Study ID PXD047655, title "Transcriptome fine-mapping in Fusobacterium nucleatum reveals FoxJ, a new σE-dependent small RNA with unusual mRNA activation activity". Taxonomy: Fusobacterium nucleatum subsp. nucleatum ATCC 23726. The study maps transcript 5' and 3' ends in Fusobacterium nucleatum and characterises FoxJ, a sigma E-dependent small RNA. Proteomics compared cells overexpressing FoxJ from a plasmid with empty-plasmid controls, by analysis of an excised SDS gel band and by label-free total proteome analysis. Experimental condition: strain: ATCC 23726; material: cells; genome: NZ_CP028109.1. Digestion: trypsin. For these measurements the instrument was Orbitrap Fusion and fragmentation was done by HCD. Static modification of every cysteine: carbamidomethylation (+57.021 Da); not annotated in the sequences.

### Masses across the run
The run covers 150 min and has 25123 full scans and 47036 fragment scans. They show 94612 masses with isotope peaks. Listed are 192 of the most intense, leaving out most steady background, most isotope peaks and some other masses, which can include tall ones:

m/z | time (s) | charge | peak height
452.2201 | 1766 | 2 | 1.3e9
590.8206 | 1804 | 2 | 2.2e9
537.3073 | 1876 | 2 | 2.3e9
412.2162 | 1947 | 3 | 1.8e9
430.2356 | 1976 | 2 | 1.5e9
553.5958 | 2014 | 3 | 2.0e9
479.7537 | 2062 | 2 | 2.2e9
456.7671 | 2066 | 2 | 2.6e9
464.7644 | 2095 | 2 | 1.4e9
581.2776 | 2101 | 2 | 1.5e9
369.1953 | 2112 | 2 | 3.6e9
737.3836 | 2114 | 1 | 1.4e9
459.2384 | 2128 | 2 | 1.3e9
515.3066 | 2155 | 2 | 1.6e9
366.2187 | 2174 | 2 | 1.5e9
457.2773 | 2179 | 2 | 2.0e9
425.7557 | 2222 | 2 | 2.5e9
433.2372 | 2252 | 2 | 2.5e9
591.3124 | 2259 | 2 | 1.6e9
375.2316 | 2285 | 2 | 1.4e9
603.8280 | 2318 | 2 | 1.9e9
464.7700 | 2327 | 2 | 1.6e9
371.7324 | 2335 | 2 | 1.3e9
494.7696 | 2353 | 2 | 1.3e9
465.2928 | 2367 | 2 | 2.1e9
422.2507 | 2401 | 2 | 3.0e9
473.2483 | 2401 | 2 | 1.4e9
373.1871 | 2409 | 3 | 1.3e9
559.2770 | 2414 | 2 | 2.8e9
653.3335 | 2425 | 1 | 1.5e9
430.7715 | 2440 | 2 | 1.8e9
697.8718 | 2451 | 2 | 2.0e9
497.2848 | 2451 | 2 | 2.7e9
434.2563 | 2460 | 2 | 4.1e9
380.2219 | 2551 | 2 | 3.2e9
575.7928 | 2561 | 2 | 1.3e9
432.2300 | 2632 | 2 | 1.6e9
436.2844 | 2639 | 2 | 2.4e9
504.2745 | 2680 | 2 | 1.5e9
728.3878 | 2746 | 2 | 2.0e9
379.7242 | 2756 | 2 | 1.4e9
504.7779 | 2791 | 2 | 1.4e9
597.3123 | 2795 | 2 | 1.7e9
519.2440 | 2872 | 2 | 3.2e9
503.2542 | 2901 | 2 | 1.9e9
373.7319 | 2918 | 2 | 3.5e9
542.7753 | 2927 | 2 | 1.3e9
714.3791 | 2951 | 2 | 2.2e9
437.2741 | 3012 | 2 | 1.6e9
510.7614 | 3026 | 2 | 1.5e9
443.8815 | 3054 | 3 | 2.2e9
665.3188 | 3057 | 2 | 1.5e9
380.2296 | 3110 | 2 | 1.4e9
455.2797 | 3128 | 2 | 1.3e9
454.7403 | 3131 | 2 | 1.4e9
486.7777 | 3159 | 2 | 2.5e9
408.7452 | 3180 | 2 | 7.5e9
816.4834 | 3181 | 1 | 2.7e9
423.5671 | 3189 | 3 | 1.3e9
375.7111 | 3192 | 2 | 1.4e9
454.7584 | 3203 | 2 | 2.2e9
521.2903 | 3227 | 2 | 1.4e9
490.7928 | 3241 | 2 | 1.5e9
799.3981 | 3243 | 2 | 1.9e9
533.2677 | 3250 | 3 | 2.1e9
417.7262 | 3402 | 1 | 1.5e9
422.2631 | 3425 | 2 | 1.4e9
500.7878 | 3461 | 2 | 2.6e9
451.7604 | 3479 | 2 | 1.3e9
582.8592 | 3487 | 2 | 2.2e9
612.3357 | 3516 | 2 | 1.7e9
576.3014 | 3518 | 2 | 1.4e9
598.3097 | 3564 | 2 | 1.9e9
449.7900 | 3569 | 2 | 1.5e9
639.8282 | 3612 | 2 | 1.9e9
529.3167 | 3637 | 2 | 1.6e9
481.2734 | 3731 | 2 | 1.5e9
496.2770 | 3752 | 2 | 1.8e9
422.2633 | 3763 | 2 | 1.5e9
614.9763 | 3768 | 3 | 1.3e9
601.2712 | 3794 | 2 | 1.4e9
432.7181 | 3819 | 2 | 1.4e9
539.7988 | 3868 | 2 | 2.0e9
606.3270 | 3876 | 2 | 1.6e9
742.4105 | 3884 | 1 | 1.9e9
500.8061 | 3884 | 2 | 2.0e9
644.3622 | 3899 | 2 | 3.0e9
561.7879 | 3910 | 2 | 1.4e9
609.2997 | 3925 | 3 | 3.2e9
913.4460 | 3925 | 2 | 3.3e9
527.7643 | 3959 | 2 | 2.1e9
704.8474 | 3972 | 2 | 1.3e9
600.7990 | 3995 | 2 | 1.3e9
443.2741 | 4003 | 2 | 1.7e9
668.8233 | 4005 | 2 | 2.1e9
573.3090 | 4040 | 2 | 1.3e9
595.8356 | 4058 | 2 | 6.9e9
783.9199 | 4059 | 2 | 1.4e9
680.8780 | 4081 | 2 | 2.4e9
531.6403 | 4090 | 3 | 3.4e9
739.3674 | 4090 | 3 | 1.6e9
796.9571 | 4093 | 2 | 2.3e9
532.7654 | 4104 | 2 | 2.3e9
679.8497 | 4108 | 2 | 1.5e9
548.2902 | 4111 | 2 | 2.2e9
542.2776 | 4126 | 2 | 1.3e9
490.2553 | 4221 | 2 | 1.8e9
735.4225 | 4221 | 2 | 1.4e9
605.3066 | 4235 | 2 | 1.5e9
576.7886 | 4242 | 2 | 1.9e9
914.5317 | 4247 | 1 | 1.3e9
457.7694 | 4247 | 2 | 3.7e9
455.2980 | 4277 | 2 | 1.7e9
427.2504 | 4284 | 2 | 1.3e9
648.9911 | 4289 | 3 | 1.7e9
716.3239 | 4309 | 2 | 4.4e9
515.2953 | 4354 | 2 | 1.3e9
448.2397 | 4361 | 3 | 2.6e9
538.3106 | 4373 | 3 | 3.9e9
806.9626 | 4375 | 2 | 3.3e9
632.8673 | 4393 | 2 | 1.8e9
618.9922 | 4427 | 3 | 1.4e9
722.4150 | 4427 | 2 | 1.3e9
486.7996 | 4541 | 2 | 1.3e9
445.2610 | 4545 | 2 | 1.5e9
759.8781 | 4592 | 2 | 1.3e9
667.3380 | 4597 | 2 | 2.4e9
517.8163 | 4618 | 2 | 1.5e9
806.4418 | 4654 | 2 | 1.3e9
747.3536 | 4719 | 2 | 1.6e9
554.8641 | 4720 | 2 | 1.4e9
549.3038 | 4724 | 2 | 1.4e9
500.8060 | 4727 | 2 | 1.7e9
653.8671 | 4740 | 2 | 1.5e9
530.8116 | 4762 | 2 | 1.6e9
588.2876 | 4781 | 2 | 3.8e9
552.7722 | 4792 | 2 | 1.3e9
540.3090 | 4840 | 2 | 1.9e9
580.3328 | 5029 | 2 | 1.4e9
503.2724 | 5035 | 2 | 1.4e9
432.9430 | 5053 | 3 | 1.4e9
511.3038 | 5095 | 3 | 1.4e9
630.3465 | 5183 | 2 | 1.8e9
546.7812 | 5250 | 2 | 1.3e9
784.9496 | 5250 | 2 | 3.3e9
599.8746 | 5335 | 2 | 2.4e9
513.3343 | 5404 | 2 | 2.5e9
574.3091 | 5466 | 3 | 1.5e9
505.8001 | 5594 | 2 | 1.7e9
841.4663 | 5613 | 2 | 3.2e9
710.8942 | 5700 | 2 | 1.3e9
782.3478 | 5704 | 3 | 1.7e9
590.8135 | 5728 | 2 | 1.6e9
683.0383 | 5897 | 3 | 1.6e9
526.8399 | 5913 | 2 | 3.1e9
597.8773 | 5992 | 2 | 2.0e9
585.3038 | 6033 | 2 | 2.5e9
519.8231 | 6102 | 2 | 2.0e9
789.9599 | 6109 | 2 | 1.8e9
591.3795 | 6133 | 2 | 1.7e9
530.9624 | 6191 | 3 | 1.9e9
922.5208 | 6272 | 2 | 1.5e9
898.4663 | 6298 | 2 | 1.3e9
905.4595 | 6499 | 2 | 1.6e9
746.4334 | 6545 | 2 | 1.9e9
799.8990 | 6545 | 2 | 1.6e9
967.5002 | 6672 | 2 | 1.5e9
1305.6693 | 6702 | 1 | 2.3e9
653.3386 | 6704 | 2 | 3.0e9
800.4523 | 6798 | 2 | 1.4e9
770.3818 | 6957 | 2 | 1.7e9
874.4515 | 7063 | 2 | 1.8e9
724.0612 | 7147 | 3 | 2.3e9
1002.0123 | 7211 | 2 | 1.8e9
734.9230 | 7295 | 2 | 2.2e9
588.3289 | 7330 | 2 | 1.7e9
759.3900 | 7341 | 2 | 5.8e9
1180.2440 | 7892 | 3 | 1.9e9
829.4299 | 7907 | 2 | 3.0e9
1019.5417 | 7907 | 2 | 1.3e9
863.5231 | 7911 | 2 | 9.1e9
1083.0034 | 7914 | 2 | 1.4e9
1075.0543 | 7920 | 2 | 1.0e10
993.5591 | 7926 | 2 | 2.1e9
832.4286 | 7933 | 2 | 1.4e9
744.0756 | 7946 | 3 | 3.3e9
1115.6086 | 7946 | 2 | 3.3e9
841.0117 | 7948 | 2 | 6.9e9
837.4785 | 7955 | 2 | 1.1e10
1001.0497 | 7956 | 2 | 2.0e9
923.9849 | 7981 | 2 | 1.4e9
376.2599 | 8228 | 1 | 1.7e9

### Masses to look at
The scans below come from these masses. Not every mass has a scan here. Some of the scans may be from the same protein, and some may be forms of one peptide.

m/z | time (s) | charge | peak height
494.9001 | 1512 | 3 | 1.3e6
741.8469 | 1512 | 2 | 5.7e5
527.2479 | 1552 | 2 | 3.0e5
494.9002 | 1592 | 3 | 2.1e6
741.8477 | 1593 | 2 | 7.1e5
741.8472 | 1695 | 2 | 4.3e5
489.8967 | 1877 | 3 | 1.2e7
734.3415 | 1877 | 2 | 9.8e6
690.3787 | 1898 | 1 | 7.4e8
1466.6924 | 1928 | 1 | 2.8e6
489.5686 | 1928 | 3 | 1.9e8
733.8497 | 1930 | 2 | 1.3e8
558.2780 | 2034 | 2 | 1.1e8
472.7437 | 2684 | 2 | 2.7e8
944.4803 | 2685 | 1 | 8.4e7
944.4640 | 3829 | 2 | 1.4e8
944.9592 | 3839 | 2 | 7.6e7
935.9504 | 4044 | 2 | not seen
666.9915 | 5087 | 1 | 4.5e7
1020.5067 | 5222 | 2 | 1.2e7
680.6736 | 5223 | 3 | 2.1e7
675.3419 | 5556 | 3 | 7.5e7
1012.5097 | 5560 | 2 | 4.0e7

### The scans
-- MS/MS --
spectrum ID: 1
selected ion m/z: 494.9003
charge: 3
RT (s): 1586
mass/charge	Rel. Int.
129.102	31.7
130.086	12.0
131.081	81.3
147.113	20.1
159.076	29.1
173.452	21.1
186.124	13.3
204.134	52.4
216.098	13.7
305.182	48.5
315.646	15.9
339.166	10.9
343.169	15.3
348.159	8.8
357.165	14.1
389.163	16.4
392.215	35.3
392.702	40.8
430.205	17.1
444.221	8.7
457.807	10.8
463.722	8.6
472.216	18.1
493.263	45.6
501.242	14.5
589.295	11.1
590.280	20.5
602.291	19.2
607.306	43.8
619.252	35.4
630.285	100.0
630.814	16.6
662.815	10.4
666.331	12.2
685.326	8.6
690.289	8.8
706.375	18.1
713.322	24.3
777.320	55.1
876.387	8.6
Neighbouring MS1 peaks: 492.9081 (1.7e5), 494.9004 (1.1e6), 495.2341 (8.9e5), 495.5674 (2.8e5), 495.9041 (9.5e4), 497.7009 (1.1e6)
Peptide: SADRAEM[Oxidation]VNTSTGK (firm)
Explained peaks: y1-H2O 129.102, y1-NH3 130.086, a2 131.081, y1 147.113, b2 159.076, y2-H2O 186.124, y2 204.134, int. NT 216.098, y3 305.182, b6++ 315.646, b7++ 389.163, y4 392.215, b4 430.205, int. DRAE 472.216, y5 493.263, b5 501.242, y6-H2O 589.295, y6-NH3 590.280, a6 602.291, y6 607.306, b6 630.285, y12-CH4SO++ 630.814, y12++ 662.815, y7 706.375, b7-CH4SO 713.322, b7 777.320, b8 876.387

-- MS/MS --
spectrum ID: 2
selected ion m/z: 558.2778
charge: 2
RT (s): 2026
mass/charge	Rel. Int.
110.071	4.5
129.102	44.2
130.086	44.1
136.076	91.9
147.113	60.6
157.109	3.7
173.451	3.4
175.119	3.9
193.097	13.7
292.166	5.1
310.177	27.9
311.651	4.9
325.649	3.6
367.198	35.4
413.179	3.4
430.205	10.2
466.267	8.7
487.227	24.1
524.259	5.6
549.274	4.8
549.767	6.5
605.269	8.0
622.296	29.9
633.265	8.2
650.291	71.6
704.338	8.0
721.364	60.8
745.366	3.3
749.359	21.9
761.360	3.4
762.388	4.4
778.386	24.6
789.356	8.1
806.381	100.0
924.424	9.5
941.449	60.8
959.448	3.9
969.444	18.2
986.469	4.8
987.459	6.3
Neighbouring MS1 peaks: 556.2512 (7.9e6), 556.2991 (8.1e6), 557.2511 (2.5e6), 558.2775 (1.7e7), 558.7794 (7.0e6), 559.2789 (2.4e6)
Peptide: RSGEGYVGYK (firm)
Explained peaks: y1-H2O 129.102, y1-NH3 130.086, Imm-Y 136.076, y1 147.113, y2-H2O 292.166, y2 310.177, b6++ 325.649, y3 367.198, b4-NH3 413.179, b4 430.205, y4 466.267, b5 487.227, precursor-H2O++ 549.274, precursor-NH3++ 549.767, a6 622.296, b6-NH3 633.265, b6 650.291, a7 721.364, b7 749.359, a8 778.386, b8-NH3 789.356, b8 806.381, a9 941.449, y9 959.448, b9 969.444

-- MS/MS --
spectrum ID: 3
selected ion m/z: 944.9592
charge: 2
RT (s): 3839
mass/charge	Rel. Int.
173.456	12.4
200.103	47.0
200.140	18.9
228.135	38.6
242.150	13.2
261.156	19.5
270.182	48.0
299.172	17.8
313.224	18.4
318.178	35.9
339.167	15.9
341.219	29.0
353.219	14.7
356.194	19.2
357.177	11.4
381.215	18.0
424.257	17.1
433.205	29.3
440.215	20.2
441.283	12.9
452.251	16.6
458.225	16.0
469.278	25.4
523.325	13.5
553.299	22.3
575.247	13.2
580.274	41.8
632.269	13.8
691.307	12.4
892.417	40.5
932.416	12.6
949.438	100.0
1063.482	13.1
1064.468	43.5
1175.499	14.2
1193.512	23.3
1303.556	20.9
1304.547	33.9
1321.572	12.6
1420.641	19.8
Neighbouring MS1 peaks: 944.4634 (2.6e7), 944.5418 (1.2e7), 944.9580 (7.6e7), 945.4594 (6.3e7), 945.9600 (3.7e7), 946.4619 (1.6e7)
Peptide: VGIAQVQEN[Deamidated]GPSQFDGNK (firm)
Explained peaks: int. AQ 200.103, int. QV-CO 200.140, int. QV 228.135, int. GIA 242.150, y2 261.156, b3 270.182, int. AQV 299.172, a4 313.224, y3 318.178, int. VQE-H2O 339.167, b4 341.219, int. QVQ 356.194, int. VQE 357.177, y4 433.205, a5 441.283, b5-NH3 452.251, b5 469.278, int. PSQFD 575.247, y5 580.274, int. PSQFDG 632.269, y6-NH3 691.307, y8 892.417, y9-NH3 932.416, y9 949.438, y10 1064.468, y11-H2O 1175.499, y11 1193.512, y12-H2O 1303.556, y12-NH3 1304.547, y12 1321.572, y13 1420.641

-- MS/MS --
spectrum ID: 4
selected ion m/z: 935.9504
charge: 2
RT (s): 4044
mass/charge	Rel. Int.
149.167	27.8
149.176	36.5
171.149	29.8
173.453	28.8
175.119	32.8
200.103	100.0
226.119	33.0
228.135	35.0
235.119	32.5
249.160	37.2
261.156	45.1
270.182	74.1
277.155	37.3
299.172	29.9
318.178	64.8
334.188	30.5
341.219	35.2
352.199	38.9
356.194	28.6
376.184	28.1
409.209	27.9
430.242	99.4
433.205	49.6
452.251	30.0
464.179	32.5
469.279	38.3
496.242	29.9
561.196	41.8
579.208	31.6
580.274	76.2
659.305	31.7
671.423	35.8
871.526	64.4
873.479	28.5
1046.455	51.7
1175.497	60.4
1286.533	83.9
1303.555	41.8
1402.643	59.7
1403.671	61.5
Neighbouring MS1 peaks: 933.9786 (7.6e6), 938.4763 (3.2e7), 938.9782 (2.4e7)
Compared with scan 3, this peptide measures about 18.02 Da lighter. The peaks in common include that scan's b3, b4, b5, y2, y3, y4 and y5. Shifted by that mass: scan 3's y10 to 1046.455, y11 to 1175.497, y12 to 1303.555.
Peptide: VGIAQVQEN[Ammonia-loss]GPSQFDGNK (tentative); VGIAQVQENGPSQ[Ammonia-loss]FDGNK (speculative)
Explained peaks for the first candidate: y2 261.156, b3 270.182, int. AQV 299.172, y3 318.178, b4 341.219, int. QVQ 356.194, y4 433.205, b5-NH3 452.251, b5 469.279, y5 580.274, y10 1046.455, y11 1175.497, y12-NH3 1286.533, y12 1303.555

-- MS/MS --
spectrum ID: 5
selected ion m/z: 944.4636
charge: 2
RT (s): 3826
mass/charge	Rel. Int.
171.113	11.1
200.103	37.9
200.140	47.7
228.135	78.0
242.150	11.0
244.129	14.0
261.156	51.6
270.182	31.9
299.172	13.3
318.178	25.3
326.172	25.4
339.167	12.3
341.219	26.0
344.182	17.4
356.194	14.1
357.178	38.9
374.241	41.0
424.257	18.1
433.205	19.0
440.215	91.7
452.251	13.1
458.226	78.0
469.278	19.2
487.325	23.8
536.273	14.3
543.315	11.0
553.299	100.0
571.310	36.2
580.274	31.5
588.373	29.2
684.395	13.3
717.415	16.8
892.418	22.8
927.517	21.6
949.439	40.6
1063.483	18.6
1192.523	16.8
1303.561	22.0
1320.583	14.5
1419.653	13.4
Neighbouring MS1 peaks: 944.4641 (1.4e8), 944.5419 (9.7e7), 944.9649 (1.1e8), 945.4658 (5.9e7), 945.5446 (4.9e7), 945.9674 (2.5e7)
Relative to scan 3, this peptide measures about 0.99 Da lighter. The peaks in common include that scan's b4, b5, y2, y3, y4, y5, y8 and y9. Moved by the same mass: scan 3's y10 to 1063.483, y11 to 1192.523, y12 to 1320.583, y13 to 1419.653.
Peptide: VGIAQVQENGPSQFDGNK (firm)
Explained peaks: int. GIA 242.150, y2-NH3 244.129, y2 261.156, b3 270.182, int. AQV 299.172, y3 318.178, int. VQE-H2O 339.167, b4 341.219, int. QVQ 356.194, int. VQE 357.178, y4 433.205, b5-NH3 452.251, b5 469.278, y5 580.274, y8 892.418, y9 949.439, y10 1063.483, y11 1192.523, y12-NH3 1303.561, y12 1320.583, y13 1419.653

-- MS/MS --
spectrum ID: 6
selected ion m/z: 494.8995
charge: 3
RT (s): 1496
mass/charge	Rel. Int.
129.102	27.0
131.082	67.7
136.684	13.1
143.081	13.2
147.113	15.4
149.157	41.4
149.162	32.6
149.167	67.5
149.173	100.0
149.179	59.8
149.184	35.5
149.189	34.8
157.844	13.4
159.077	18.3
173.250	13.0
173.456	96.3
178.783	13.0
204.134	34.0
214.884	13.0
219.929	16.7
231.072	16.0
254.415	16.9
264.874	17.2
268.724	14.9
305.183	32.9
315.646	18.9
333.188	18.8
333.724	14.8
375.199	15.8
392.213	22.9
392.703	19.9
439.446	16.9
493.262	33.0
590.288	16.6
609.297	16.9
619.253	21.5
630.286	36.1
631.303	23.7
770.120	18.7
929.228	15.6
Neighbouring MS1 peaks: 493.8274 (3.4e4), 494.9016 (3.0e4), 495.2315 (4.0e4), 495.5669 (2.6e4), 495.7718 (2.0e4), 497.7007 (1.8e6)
The same precursor as scan 1, but 2 min earlier. Shared peaks include that scan's b2, b6, b6++, y1, y2, y3, y4 and y5.
Peptide: SADRAEM[Oxidation]VNTSTGK (firm)
Explained peaks: y1-H2O 129.102, a2 131.082, y1 147.113, b2 159.077, y2 204.134, y3 305.183, b6++ 315.646, y4 392.213, y5 493.262, b6 630.286

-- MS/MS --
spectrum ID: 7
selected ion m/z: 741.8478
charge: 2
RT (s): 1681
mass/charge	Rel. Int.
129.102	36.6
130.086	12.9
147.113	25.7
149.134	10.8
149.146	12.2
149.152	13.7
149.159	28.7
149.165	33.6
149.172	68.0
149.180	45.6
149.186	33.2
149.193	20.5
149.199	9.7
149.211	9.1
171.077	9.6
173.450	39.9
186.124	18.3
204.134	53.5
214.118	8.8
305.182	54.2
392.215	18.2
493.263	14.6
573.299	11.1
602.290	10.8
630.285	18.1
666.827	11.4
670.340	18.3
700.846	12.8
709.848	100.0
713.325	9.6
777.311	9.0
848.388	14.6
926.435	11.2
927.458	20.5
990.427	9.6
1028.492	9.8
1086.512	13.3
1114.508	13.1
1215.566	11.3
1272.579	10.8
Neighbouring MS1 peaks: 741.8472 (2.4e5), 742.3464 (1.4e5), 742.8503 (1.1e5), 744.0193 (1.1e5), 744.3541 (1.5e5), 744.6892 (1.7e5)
The same neutral mass as scan 1, at another charge, but 2 min later. Recurring here: that scan's b6, y1, y2, y3, y4 and y5.
Peptide: SADRAEM[Oxidation]VNTSTGK (firm)
Explained peaks: y1-H2O 129.102, y1-NH3 130.086, y1 147.113, y2-H2O 186.124, y2 204.134, y3 305.182, y4 392.215, y5 493.263, a6 602.290, b6 630.285, precursor-CH4SO++ 709.848, b7-CH4SO 713.325, b9-CH4SO 926.435, b9 990.427, b11-CH4SO 1114.508, b12-CH4SO 1215.566, b13-CH4SO 1272.579

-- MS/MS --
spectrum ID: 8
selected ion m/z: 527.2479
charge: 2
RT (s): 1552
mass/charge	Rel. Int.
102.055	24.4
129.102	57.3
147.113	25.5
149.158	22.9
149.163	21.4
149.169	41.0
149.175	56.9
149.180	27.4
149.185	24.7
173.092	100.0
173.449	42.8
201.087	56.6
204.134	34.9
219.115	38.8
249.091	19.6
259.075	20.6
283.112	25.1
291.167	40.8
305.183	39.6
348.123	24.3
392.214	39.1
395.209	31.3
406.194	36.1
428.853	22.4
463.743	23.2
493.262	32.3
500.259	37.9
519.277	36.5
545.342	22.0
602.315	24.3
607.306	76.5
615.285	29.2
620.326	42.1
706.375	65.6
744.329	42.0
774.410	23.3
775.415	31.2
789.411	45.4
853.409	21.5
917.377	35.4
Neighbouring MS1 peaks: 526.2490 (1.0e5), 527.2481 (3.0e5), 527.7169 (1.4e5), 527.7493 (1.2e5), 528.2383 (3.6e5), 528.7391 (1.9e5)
Against scan 6, the neutral mass is about 429.20 Da lighter. Shared peaks include scan 6's y1, y2, y3, y4 and y5. Moved by the same mass: that scan's b6 to 201.087 (b2 here).
Peptide: AEM[Oxidation]VNTSTGK (firm)
Explained peaks: Imm-E 102.055, y1-H2O 129.102, y1 147.113, a2 173.092, b2 201.087, y2 204.134, y3 305.183, b3 348.123, y4 392.214, y5 493.262, y6 607.306, y7 706.375, y8-CH4SO 789.411, y8 853.409
Likely co-fragmented peptide: SSNM[Oxidation]TLDSGK/2 at m/z 528.24, with y3 291.167, y4 406.194, y5 519.277, y6 620.326

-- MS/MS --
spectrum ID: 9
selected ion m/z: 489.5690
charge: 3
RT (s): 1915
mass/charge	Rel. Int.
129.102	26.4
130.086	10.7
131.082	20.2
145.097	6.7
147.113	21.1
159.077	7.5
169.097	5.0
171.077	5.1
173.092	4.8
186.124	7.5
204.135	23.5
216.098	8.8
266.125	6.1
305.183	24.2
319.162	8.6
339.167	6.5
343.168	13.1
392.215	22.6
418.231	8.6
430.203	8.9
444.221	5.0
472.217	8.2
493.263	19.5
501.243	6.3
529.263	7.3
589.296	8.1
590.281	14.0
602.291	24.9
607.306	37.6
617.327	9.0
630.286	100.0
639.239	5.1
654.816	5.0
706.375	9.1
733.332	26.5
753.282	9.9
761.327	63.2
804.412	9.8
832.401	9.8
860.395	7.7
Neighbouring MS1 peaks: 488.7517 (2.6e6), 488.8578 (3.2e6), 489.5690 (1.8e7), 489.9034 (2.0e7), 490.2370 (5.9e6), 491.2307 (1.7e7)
Relative to scan 6, the neutral mass is about 15.99 Da lighter. The peaks in common include scan 6's b2, b6, y1, y2, y3, y4 and y5.
Peptide: SADRAEMVNTSTGK (firm)
Explained peaks: y1-H2O 129.102, y1-NH3 130.086, a2 131.082, y1 147.113, b2 159.077, y2-H2O 186.124, y2 204.135, int. NT 216.098, y3 305.183, y4 392.215, b4 430.203, int. DRAE 472.217, y5 493.263, b5 501.243, y6-H2O 589.296, y6-NH3 590.281, a6 602.291, y6 607.306, b6 630.286, y12++ 654.816, y7 706.375, a7 733.332, b7 761.327, a8 832.401, b8 860.395

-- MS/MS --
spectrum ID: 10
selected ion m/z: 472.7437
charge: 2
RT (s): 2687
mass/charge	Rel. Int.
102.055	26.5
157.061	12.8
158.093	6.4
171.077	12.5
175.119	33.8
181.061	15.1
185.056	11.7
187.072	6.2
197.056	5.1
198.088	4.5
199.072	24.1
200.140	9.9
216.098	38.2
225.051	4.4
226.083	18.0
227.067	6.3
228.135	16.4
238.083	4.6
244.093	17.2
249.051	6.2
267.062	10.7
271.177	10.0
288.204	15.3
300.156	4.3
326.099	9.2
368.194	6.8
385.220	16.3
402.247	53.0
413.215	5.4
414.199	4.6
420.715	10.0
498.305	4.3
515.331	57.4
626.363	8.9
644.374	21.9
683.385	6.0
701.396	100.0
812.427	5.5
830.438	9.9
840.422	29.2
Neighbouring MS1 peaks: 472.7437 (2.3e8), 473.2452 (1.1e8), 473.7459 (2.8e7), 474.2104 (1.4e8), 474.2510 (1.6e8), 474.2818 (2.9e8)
Peptide: NEGEINLR (firm)
Explained peaks: Imm-E 102.055, y1-NH3 158.093, y1 175.119, int. EG 187.072, int. IN-CO 200.140, a2 216.098, b2-H2O 226.083, b2-NH3 227.067, int. IN 228.135, b2 244.093, y2-NH3 271.177, y2 288.204, int. GEI 300.156, y3-NH3 385.220, y3 402.247, int. GEIN 414.199, y4-NH3 498.305, y4 515.331, y5-H2O 626.363, y5 644.374, y6-H2O 683.385, y6 701.396, y7-H2O 812.427, y7 830.438

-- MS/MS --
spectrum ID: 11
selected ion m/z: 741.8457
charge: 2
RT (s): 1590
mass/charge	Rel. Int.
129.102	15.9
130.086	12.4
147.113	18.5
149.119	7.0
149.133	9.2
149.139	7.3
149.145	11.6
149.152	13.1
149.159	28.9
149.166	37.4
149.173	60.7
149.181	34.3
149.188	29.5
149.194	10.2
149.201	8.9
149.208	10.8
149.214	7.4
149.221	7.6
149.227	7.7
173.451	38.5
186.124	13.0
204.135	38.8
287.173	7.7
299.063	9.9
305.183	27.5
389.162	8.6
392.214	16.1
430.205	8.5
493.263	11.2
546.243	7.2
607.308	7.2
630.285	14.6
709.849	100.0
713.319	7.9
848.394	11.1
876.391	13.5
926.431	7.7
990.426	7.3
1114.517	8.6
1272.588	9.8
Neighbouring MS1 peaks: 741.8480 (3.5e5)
Same neutral mass as scan 6, at another charge, but 2 min later. Recurring here: that scan's b6, y1, y2, y3, y4 and y5.
Peptide: SADRAEM[Oxidation]VNTSTGK (firm)
Explained peaks: y1-H2O 129.102, y1-NH3 130.086, y1 147.113, y2-H2O 186.124, y2 204.135, y3-H2O 287.173, y3 305.183, b7++ 389.162, y4 392.214, b4 430.205, y5 493.263, b10++ 546.243, y6 607.308, b6 630.285, precursor-CH4SO++ 709.849, b7-CH4SO 713.319, a8 848.394, b8 876.391, b9-CH4SO 926.431, b9 990.426, b11-CH4SO 1114.517, b13-CH4SO 1272.588

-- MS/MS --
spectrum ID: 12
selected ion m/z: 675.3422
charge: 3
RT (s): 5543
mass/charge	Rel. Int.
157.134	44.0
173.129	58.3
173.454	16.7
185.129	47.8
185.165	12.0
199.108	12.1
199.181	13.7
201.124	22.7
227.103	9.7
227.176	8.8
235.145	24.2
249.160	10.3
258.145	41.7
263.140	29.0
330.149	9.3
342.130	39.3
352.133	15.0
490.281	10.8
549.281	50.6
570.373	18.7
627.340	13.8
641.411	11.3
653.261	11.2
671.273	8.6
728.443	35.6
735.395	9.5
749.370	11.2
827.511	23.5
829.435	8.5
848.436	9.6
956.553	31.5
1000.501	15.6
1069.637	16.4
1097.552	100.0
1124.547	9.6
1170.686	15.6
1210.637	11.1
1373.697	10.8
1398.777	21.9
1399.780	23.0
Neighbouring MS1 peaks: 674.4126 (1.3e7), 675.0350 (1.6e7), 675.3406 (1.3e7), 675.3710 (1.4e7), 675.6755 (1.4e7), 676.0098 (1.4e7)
Peptide: SIGMYVYLPGNTTHAIMR (firm)
Explained peaks: a2 173.129, b2 201.124, b3 258.145, int. GMY 352.133, y4 490.281, y10++ 549.281, y5 627.340, y7 829.435, y9 1000.501, y10 1097.552, y11 1210.637, y12 1373.697
Likely co-fragmented peptide: ALVPEDPMTIEVSAGIRPK/3 at m/z 675.04, with b2 185.129, y5 570.373, y6 641.411, y7 728.443, y8 827.511, y9 956.553, y10 1069.637, y11 1170.686, y13 1398.777

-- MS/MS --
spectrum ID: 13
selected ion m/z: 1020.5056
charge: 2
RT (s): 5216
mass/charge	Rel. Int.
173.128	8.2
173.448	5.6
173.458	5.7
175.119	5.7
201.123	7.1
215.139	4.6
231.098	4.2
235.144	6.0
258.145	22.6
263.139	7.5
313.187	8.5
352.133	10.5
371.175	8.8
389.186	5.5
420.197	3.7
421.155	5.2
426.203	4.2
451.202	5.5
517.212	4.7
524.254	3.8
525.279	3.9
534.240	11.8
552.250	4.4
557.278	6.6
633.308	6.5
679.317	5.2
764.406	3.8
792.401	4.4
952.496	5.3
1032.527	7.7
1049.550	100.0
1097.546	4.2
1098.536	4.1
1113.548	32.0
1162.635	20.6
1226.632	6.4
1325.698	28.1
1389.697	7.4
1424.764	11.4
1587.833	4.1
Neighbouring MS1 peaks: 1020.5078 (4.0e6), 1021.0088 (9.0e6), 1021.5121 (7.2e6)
Against scan 12, this peptide measures about 15.99 Da heavier. The peaks in common include that scan's b2 and b3. Moved by the same mass, divided by the ion's charge: that scan's y10 to 1113.548, y10++ to 557.278, y11 to 1226.632, y12 to 1389.697.
Peptide: SIGMYVYLPGNTTHAIM[Oxidation]R (good)
Explained peaks: a2 173.128, y1 175.119, b2 201.123, b3 258.145, int. GMY 352.133, b4-H2O 371.175, b4 389.186, int. YVY 426.203, int. GMYV 451.202, a5 524.254, y10-CH4SO++ 525.279, b5-H2O 534.240, b5 552.250, y10++ 557.278, b6-H2O 633.308, y9-CH4SO 952.496, y10-CH4SO 1049.550, y10 1113.548, y11-CH4SO 1162.635, y11 1226.632, y12-CH4SO 1325.698, y12 1389.697, y13-CH4SO 1424.764, y14-CH4SO 1587.833

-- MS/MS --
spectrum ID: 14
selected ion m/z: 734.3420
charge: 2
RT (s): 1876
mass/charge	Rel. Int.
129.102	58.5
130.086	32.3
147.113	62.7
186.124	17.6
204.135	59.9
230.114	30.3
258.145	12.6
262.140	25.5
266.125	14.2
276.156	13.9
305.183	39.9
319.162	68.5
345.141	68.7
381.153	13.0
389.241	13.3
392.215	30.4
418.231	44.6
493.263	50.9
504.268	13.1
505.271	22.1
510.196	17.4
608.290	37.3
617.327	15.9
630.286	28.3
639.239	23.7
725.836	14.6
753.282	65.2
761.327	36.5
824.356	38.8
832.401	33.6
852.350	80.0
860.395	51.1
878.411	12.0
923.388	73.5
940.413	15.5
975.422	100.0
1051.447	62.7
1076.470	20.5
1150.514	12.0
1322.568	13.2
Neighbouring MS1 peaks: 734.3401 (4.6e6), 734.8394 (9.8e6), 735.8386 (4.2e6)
Against scan 9, the neutral mass is about 0.98 Da heavier. Recurring here: scan 9's b6, b7, b8, y1, y2, y3, y4 and y5. Shifted by that mass: that scan's y6 to 608.290.
Peptide: SADRAEMVN[Deamidated]TSTGK (firm)
Explained peaks: y1-H2O 129.102, y1-NH3 130.086, y1 147.113, y2-H2O 186.124, y2 204.135, y3 305.183, y4 392.215, y5 493.263, y6 608.290, b6 630.286, precursor-NH3++ 725.836, b7 761.327, a8 832.401, b8 860.395, b9 975.422, b10 1076.470

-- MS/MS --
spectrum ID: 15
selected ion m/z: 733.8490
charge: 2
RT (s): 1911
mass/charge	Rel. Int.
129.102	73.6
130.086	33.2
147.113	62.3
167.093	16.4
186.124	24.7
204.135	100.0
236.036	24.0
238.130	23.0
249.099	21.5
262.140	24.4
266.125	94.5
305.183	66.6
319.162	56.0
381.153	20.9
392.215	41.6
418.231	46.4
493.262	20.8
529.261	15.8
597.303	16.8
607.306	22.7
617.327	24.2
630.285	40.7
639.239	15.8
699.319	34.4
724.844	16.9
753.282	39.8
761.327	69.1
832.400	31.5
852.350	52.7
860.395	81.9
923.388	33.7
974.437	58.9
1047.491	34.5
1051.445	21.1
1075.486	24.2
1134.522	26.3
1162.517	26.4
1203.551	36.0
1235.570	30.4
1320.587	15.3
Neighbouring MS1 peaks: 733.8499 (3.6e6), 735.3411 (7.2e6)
The same neutral mass as scan 9, in a different charge state and at about the same time. The peaks in common include that scan's b7, b8, y1, y2, y3, y4, y5 and y6.
Peptide: SADRAEMVNTSTGK (firm)
Explained peaks: y1-H2O 129.102, y1-NH3 130.086, y1 147.113, y2-H2O 186.124, y2 204.135, y3 305.183, y4 392.215, y5 493.262, y11++ 597.303, y6 607.306, b6 630.285, precursor-H2O++ 724.844, b7 761.327, a8 832.400, b8 860.395, b9 974.437, a10 1047.491, b10 1075.486, a11 1134.522, b11 1162.517, b13 1320.587

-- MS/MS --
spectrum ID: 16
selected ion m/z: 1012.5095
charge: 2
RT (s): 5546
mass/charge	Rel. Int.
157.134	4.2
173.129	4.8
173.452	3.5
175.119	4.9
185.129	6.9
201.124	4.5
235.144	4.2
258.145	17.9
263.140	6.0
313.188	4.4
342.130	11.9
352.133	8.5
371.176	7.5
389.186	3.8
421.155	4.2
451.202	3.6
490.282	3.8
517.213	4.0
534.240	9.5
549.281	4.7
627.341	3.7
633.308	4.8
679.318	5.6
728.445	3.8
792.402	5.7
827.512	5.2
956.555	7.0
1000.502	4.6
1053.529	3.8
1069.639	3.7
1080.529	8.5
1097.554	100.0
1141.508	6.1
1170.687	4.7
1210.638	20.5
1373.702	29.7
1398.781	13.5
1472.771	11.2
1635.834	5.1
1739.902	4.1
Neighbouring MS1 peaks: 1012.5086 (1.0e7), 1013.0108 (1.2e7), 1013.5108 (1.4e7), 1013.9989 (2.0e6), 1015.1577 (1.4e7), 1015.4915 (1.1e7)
Same neutral mass as scan 12, at another charge and at about the same time. Recurring here: that scan's b3, y4, y5, y9, y10, y10++, y11 and y12.
Peptide: SIGMYVYLPGNTTHAIMR (firm)
Explained peaks: a2 173.129, y1 175.119, b2 201.124, int. YV-CO 235.144, b3 258.145, int. YV 263.140, int. GMY 352.133, b4-H2O 371.176, b4 389.186, int. GMYV 451.202, y4 490.282, b5-H2O 534.240, y10++ 549.281, y5 627.341, b6-H2O 633.308, y9 1000.502, y10-NH3 1080.529, y10 1097.554, y11 1210.638, y12 1373.702, y13 1472.771, y14 1635.834
Likely co-fragmented peptide: ALVPEDPMTIEVSAGIRPK/2 at m/z 1012.05, with b2 185.129, y7 728.445, y8 827.512, y9 956.555, y10 1069.639, y11 1170.687, y13 1398.781, y16 1739.902

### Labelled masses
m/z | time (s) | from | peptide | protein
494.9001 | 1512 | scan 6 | SADRAEM[Oxidation]VNTSTGK | Autotransporter domain-containing protein (A0ABM6TPN3)
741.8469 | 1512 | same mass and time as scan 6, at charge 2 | SADRAEM[Oxidation]VNTSTGK | Autotransporter domain-containing protein (A0ABM6TPN3)
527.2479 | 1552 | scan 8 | AEM[Oxidation]VNTSTGK | Autotransporter domain-containing protein (A0ABM6TPN3)
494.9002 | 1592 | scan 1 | SADRAEM[Oxidation]VNTSTGK | Autotransporter domain-containing protein (A0ABM6TPN3)
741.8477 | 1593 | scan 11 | SADRAEM[Oxidation]VNTSTGK | Autotransporter domain-containing protein (A0ABM6TPN3)
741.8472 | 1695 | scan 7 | SADRAEM[Oxidation]VNTSTGK | Autotransporter domain-containing protein (A0ABM6TPN3)
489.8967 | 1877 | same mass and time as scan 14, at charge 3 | SADRAEMVN[Deamidated]TSTGK | Autotransporter domain-containing protein (A0ABM6TPN3)
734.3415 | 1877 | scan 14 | SADRAEMVN[Deamidated]TSTGK | Autotransporter domain-containing protein (A0ABM6TPN3)
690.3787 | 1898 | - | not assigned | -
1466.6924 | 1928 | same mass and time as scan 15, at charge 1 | SADRAEMVNTSTGK | Autotransporter domain-containing protein (A0ABM6TPN3)
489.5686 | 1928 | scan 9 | SADRAEMVNTSTGK | Autotransporter domain-containing protein (A0ABM6TPN3)
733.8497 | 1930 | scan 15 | SADRAEMVNTSTGK | Autotransporter domain-containing protein (A0ABM6TPN3)
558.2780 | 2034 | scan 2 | RSGEGYVGYK | Autotransporter domain-containing protein (A0ABM6TPN3)
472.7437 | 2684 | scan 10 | NEGEINLR | Autotransporter domain-containing protein (A0ABM6TPN3)
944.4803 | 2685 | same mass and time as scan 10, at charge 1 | NEGEINLR | Autotransporter domain-containing protein (A0ABM6TPN3)
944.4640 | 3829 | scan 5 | VGIAQVQENGPSQFDGNK | Autotransporter domain-containing protein (A0ABM6TPN3)
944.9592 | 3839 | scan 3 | VGIAQVQEN[Deamidated]GPSQFDGNK | Autotransporter domain-containing protein (A0ABM6TPN3)
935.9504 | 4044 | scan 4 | VGIAQVQEN[Ammonia-loss]GPSQFDGNK (uncertain) | Autotransporter domain-containing protein (A0ABM6TPN3), if the peptide is right
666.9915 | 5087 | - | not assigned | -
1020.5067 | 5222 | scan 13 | SIGMYVYLPGNTTHAIM[Oxidation]R | Autotransporter domain-containing protein (A0ABM6TPN3)
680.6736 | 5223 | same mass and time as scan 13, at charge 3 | SIGMYVYLPGNTTHAIM[Oxidation]R | Autotransporter domain-containing protein (A0ABM6TPN3)
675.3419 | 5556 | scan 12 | SIGMYVYLPGNTTHAIMR | Autotransporter domain-containing protein (A0ABM6TPN3)
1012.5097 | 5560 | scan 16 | SIGMYVYLPGNTTHAIMR | Autotransporter domain-containing protein (A0ABM6TPN3)

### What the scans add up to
- Scans 1, 2, 3, 5, 6, 7, 8, 9, 10, 11, 12, 13, 14, 15 and 16: 6 peptides of Autotransporter domain-containing protein (C7Y58_04335, A0ABM6TPN3). These scans cover residues 451-478, 496-521 and 534-547 of its 2105 residues. Scan 4 may belong here too.